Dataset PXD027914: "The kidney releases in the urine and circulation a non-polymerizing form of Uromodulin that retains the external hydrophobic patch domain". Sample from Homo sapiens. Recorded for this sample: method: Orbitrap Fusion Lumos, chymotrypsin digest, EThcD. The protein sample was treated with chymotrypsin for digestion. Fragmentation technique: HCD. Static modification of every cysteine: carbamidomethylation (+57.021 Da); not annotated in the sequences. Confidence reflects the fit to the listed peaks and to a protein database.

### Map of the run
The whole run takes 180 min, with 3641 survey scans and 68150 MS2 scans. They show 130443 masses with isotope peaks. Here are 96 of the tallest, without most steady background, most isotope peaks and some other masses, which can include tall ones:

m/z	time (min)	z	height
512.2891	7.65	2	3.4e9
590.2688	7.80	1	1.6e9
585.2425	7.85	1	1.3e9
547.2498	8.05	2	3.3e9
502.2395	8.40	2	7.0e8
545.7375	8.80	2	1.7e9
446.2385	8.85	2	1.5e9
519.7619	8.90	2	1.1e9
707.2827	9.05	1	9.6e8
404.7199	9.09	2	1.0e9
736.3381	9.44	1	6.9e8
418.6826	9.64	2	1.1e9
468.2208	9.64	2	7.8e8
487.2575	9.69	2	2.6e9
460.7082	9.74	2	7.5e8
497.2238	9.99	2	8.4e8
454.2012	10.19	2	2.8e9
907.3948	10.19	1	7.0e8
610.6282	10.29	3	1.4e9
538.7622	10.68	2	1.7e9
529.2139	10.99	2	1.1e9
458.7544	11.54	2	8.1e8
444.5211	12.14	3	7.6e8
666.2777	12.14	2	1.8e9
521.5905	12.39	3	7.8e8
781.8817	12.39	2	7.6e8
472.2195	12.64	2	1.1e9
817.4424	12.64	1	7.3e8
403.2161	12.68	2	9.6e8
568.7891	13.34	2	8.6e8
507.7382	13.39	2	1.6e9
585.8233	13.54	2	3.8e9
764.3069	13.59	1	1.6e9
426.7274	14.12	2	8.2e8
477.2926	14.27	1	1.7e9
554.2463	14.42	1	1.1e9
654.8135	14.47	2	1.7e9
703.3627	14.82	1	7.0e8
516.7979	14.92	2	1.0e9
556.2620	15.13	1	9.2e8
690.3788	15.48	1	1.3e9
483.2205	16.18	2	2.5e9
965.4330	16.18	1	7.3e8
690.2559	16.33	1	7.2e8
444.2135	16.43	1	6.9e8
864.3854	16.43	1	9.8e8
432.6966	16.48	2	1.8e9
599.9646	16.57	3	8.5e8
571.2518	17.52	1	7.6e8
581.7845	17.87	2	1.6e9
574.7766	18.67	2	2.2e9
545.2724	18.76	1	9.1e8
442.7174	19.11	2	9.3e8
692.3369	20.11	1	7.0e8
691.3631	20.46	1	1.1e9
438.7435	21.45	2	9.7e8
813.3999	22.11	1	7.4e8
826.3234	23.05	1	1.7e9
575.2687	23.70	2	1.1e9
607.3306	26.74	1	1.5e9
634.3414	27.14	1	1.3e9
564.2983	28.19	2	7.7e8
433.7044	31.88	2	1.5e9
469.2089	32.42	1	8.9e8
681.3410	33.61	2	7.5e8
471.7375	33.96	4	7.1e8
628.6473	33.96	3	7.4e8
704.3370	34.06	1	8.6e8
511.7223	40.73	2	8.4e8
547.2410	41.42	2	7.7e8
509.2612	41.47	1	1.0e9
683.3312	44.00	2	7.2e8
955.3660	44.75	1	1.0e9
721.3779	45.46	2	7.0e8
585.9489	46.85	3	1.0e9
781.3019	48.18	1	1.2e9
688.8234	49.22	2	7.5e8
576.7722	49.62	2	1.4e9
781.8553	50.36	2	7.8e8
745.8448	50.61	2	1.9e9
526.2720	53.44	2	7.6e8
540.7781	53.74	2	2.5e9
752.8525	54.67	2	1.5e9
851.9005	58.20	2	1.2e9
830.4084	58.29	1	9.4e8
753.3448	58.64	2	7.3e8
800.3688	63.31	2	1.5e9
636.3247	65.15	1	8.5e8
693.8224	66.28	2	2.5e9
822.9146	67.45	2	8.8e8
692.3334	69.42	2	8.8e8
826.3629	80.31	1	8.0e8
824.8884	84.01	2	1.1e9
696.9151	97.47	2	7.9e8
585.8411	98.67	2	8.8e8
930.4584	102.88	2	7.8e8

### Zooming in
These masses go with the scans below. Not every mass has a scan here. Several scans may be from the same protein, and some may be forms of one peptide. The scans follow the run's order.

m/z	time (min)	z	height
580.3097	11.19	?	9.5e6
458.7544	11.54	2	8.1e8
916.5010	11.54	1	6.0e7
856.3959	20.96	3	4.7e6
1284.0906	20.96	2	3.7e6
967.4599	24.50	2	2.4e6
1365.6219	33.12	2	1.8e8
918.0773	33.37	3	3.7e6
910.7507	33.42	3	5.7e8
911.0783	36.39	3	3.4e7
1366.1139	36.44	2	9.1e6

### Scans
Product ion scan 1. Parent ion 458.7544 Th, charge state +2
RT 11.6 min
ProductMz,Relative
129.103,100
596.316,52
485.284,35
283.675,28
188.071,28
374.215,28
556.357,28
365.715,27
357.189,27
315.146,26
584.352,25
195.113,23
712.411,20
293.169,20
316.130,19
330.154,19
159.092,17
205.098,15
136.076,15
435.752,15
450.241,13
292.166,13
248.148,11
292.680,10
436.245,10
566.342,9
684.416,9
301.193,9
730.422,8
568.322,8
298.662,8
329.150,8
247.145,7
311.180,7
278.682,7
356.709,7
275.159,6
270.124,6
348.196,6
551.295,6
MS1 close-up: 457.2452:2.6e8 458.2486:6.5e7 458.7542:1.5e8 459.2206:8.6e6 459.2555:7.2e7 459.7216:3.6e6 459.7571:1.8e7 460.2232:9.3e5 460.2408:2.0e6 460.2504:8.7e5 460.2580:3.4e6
Peptide call: REAKVQW (0.98)
Labelled peaks:
mz,ion
159.09,immonium W
205.10,y1
283.68,b5-H2O++
292.68,b5++
315.15,y2-H2O
316.13,y2-NH3
348.20,b6-NH3++
356.71,b6++
357.19,b3
450.24,precursor-NH3++
485.28,b4
556.36,a5
566.34,b5-H2O
584.35,b5
684.42,a6
712.41,b6

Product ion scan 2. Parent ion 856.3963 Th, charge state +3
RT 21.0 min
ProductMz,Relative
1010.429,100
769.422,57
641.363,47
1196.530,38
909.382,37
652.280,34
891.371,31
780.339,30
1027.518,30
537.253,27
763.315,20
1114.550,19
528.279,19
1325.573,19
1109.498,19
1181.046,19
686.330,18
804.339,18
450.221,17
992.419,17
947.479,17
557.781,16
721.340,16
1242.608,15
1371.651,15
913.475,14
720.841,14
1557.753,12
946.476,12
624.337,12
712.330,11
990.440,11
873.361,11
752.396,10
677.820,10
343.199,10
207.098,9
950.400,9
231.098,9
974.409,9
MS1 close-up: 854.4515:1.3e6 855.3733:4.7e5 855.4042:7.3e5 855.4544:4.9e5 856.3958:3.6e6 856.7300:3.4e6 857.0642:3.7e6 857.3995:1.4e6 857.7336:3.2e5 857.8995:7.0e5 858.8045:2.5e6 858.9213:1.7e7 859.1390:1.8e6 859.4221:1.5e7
Peptide call: KVDNALQSGNSQESVTEQDSKDST (0.99)
Labelled peaks:
mz,ion
207.10,y2
231.10,internal TE
343.20,b3
450.22,y4
528.28,b5
537.25,y5
557.78,b11++
624.34,b6-NH3
641.36,b6
652.28,y6
677.82,b13-NH3++
686.33,b13++
720.84,b14-H2O++
721.34,b14-H2O++ M+1
752.40,b7-NH3
763.32,y7-NH3
769.42,b7
780.34,y7
891.37,y8-H2O
909.38,y8
913.48,b9
992.42,y9-H2O
1010.43,y9
1027.52,b10
1109.50,y10
1114.55,b11
1181.05,b22++
1196.53,y11
1242.61,b12
1325.57,y12
1371.65,b13
1557.75,b15

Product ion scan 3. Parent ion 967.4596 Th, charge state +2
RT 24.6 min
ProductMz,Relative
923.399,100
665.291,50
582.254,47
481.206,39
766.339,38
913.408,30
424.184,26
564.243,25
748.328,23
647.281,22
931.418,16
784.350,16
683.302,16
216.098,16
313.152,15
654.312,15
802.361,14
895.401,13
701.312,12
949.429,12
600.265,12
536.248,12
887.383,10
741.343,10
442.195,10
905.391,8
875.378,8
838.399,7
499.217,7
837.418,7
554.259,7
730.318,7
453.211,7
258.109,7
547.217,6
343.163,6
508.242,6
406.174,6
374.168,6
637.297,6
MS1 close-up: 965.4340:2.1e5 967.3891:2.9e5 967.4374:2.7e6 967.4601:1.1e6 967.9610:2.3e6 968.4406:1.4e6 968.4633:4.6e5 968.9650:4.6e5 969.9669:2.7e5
Peptide call: none found

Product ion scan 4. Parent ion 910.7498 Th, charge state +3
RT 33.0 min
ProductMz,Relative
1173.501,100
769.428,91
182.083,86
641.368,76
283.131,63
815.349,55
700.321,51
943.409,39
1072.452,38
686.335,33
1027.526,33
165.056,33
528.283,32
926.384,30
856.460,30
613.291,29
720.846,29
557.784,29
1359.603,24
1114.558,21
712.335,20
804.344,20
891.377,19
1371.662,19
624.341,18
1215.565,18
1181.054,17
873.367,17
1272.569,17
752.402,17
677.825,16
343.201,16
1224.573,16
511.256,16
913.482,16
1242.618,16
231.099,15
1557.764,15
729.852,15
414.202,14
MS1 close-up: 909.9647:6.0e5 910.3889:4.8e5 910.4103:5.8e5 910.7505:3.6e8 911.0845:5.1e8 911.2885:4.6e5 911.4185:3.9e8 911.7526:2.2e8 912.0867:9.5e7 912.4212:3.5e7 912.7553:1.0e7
Against scan 2, the neutral mass is about 163.06 Da heavier. The peaks in common include scan 2's b10, b11, b11++, b12, b13, b13++, b15 and b22++. Moved by the same mass: scan 2's y4 to 613.29 (y5 here), y5 to 700.32 (y6 here), y6 to 815.35 (y7 here), y7 to 943.41 (y8 here), y8 to 1072.45 (y9 here).
Peptide call: KVDNALQSGNSQESVTEQDSKDSTY (0.99)
Labelled peaks:
mz,ion
182.08,y1
231.10,internal TE
283.13,y2
343.20,b3
414.20,internal DNAL
511.26,b5-NH3
528.28,b5
557.78,b11++
613.29,y5
624.34,b6-NH3
641.37,b6
677.83,b13-NH3++
686.34,b13++
700.32,y6
720.85,b14-H2O++
729.85,b14++
752.40,b7-NH3
769.43,b7
815.35,y7
856.46,b8
913.48,b9
926.38,y8-NH3
943.41,y8
1027.53,b10
1072.45,y9
1114.56,b11
1173.50,y10
1181.05,b22++
1215.57,b23-H2O++
1224.57,b23++
1242.62,b12
1272.57,y11
1359.60,y12
1371.66,b13
1557.76,b15

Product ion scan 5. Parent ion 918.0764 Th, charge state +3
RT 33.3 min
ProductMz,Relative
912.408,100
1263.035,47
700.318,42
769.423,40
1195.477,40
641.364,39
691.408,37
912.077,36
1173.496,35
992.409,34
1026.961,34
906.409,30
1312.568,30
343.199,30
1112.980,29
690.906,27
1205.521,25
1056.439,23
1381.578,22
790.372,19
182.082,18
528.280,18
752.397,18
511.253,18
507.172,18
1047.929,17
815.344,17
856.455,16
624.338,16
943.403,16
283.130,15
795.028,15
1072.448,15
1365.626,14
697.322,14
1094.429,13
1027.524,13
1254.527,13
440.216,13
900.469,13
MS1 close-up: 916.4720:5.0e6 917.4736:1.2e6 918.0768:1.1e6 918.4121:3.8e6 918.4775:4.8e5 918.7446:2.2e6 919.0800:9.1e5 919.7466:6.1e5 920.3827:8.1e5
Against scan 4, the neutral mass is about 21.98 Da heavier. Recurring here: that scan's b7, b8, b10, y1, y2, y6, y7 and y8. Moved by the same mass: scan 4's y9 to 1094.43, y10 to 1195.48, y12 to 1381.58.
Peptide call: KVDNALQSGNSQESVTEQDSKDSTY with a sodium ion in place of a proton (+21.982 Da) (unlocalised) (0.90)
Labelled peaks:
mz,ion
182.08,y1
283.13,y2
343.20,b3
440.22,b4-NH3
511.25,b5-NH3
528.28,b5
624.34,b6-NH3
641.36,b6
700.32,y6
752.40,b7-NH3
769.42,b7
815.34,y7
856.46,b8
912.08,precursor-H2O+++
912.41,precursor-NH3+++
943.40,y8
992.41,y18++
1026.96,b19++
1027.52,b10
1047.93,y19-NH3++
1056.44,y19++
1094.43,y9
1112.98,y20++
1195.48,y10
1205.52,y22++
1254.53,y23-NH3++
1263.04,y23++
1312.57,y24++
1381.58,y12

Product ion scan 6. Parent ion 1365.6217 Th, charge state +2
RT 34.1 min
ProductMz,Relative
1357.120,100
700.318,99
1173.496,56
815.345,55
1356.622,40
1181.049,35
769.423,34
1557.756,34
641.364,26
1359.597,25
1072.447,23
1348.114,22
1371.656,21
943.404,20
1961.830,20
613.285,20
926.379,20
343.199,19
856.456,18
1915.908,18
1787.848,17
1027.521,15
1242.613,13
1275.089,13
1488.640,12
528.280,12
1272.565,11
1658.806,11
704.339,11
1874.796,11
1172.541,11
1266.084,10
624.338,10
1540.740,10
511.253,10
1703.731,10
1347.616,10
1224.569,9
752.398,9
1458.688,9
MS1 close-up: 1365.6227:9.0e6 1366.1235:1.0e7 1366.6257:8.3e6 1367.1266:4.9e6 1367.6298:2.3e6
The same neutral mass as scan 4, in a different charge state. Recurring here: that scan's y5, y6, y7, y8, y9, y10, y11 and y12.
Peptide call: KVDNALQSGNSQESVTEQDSKDSTY (0.99)
Labelled peaks:
mz,ion
343.20,b3
511.25,b5-NH3
528.28,b5
613.29,y5
624.34,b6-NH3
641.36,b6
700.32,y6
752.40,b7-NH3
769.42,b7
815.35,y7
856.46,b8
926.38,y8-NH3
943.40,y8
1027.52,b10
1072.45,y9
1172.54,b22-NH3++
1173.50,y10
1181.05,b22++
1224.57,b23++
1242.61,b12
1266.08,b24-H2O++
1272.57,y11
1275.09,b24++
1356.62,precursor-H2O++
1357.12,precursor-NH3++
1359.60,y12
1371.66,b13
1458.69,b14
1488.64,y13
1540.74,b15-NH3
1557.76,b15
1658.81,b16
1703.73,y15
1787.85,b17
1874.80,y17
1915.91,b18
1961.83,y18

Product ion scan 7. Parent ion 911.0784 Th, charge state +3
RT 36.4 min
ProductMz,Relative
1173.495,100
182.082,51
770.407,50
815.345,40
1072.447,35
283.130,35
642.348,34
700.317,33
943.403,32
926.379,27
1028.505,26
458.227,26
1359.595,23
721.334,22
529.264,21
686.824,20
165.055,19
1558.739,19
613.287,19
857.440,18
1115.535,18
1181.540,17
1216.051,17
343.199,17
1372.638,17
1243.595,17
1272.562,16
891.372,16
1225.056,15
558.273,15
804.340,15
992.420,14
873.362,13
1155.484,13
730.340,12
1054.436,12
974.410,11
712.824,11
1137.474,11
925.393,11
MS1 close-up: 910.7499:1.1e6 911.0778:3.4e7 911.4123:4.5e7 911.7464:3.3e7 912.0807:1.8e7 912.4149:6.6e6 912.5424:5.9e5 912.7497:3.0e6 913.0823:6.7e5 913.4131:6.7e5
Against scan 6, this peptide measures about 0.98 Da heavier. Recurring here: that scan's y5, y6, y7, y8, y9, y10, y11 and y12. Shifted by that mass: that scan's b5 to 529.26, b6 to 642.35, b7 to 770.41, b8 to 857.44, b10 to 1028.51.
Peptide call: KVDN(+0.98)ALQSGNSQESVTEQDSKDSTY (0.98)
Labelled peaks:
mz,ion
182.08,y1
283.13,y2
343.20,b3
458.23,b4
529.26,b5
558.27,b11++
613.29,y5
642.35,b6
686.82,b13++
700.32,y6
721.33,b14-H2O++
730.34,b14++
770.41,b7
815.35,y7
857.44,b8
925.39,y8-H2O
926.38,y8-NH3
943.40,y8
1028.51,b10
1054.44,y9-H2O
1072.45,y9
1115.54,b11
1155.48,y10-H2O
1173.50,y10
1181.54,b22++
1216.05,b23-H2O++
1225.06,b23++
1243.60,b12
1272.56,y11
1359.60,y12
1372.64,b13
1558.74,b15

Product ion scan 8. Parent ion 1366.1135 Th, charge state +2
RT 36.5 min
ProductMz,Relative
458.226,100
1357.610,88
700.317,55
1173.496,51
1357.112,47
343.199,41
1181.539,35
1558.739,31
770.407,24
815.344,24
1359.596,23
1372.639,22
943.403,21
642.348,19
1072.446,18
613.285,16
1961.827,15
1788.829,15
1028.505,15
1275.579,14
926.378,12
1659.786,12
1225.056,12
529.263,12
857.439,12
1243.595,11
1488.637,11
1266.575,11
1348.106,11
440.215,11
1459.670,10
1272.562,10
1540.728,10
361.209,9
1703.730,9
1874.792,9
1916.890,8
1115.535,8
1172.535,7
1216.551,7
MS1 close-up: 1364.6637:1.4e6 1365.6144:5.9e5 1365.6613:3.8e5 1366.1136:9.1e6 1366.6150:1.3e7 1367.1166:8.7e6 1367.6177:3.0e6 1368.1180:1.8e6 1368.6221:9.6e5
Same neutral mass as scan 7, at another charge and at about the same time. Shared peaks include that scan's y5, y6, y7, y8, y9, y10, y11 and y12.
Peptide call: KVDN(+0.98)ALQSGNSQESVTEQDSKDSTY (0.98)
Labelled peaks:
mz,ion
343.20,b3
440.22,b4-H2O
458.23,b4
529.26,b5
613.29,y5
642.35,b6
700.32,y6
770.41,b7
815.34,y7
857.44,b8
926.38,y8-NH3
943.40,y8
1028.51,b10
1072.45,y9
1115.54,b11
1172.54,b22-H2O++
1173.50,y10
1181.54,b22++
1216.55,b23-NH3++
1225.06,b23++
1243.60,b12
1266.58,b24-H2O++
1272.56,y11
1275.58,b24++
1357.11,precursor-H2O++
1357.61,precursor-NH3++
1359.60,y12
1372.64,b13
1459.67,b14
1488.64,y13
1540.73,b15-H2O
1558.74,b15
1659.79,b16
1703.73,y15
1788.83,b17
1874.79,y17
1916.89,b18
1961.83,y18

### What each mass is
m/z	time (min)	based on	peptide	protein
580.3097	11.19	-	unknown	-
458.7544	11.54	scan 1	REAKVQW	Immunoglobulin kappa light chain (P0DOX7) (or a close relative)
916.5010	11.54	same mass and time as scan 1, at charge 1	REAKVQW	Immunoglobulin kappa light chain (P0DOX7) (or a close relative)
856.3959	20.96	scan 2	KVDNALQSGNSQESVTEQDSKDST	Immunoglobulin kappa light chain (P0DOX7) (or a close relative)
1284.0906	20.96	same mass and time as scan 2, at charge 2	KVDNALQSGNSQESVTEQDSKDST	Immunoglobulin kappa light chain (P0DOX7) (or a close relative)
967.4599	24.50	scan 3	unknown	-
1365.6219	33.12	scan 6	KVDNALQSGNSQESVTEQDSKDSTY	Immunoglobulin kappa light chain (P0DOX7) (or a close relative)
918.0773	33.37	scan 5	KVDNALQSGNSQESVTEQDSKDSTY plus a sodium ion in place of a proton (+21.982 Da), site not determined	Immunoglobulin kappa light chain (P0DOX7) (or a close relative)
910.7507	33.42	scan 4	KVDNALQSGNSQESVTEQDSKDSTY	Immunoglobulin kappa light chain (P0DOX7) (or a close relative)
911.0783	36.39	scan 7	KVDN(+0.98)ALQSGNSQESVTEQDSKDSTY	Immunoglobulin kappa light chain (P0DOX7) (or a close relative)
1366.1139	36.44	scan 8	KVDN(+0.98)ALQSGNSQESVTEQDSKDSTY	Immunoglobulin kappa light chain (P0DOX7) (or a close relative)

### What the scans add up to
- Scans 1, 2, 4, 5, 6, 7 and 8: 3 peptides of Immunoglobulin kappa light chain (P0DOX7). These scans cover residues 142-173 of its 214 residues. Each could also come from a close relative.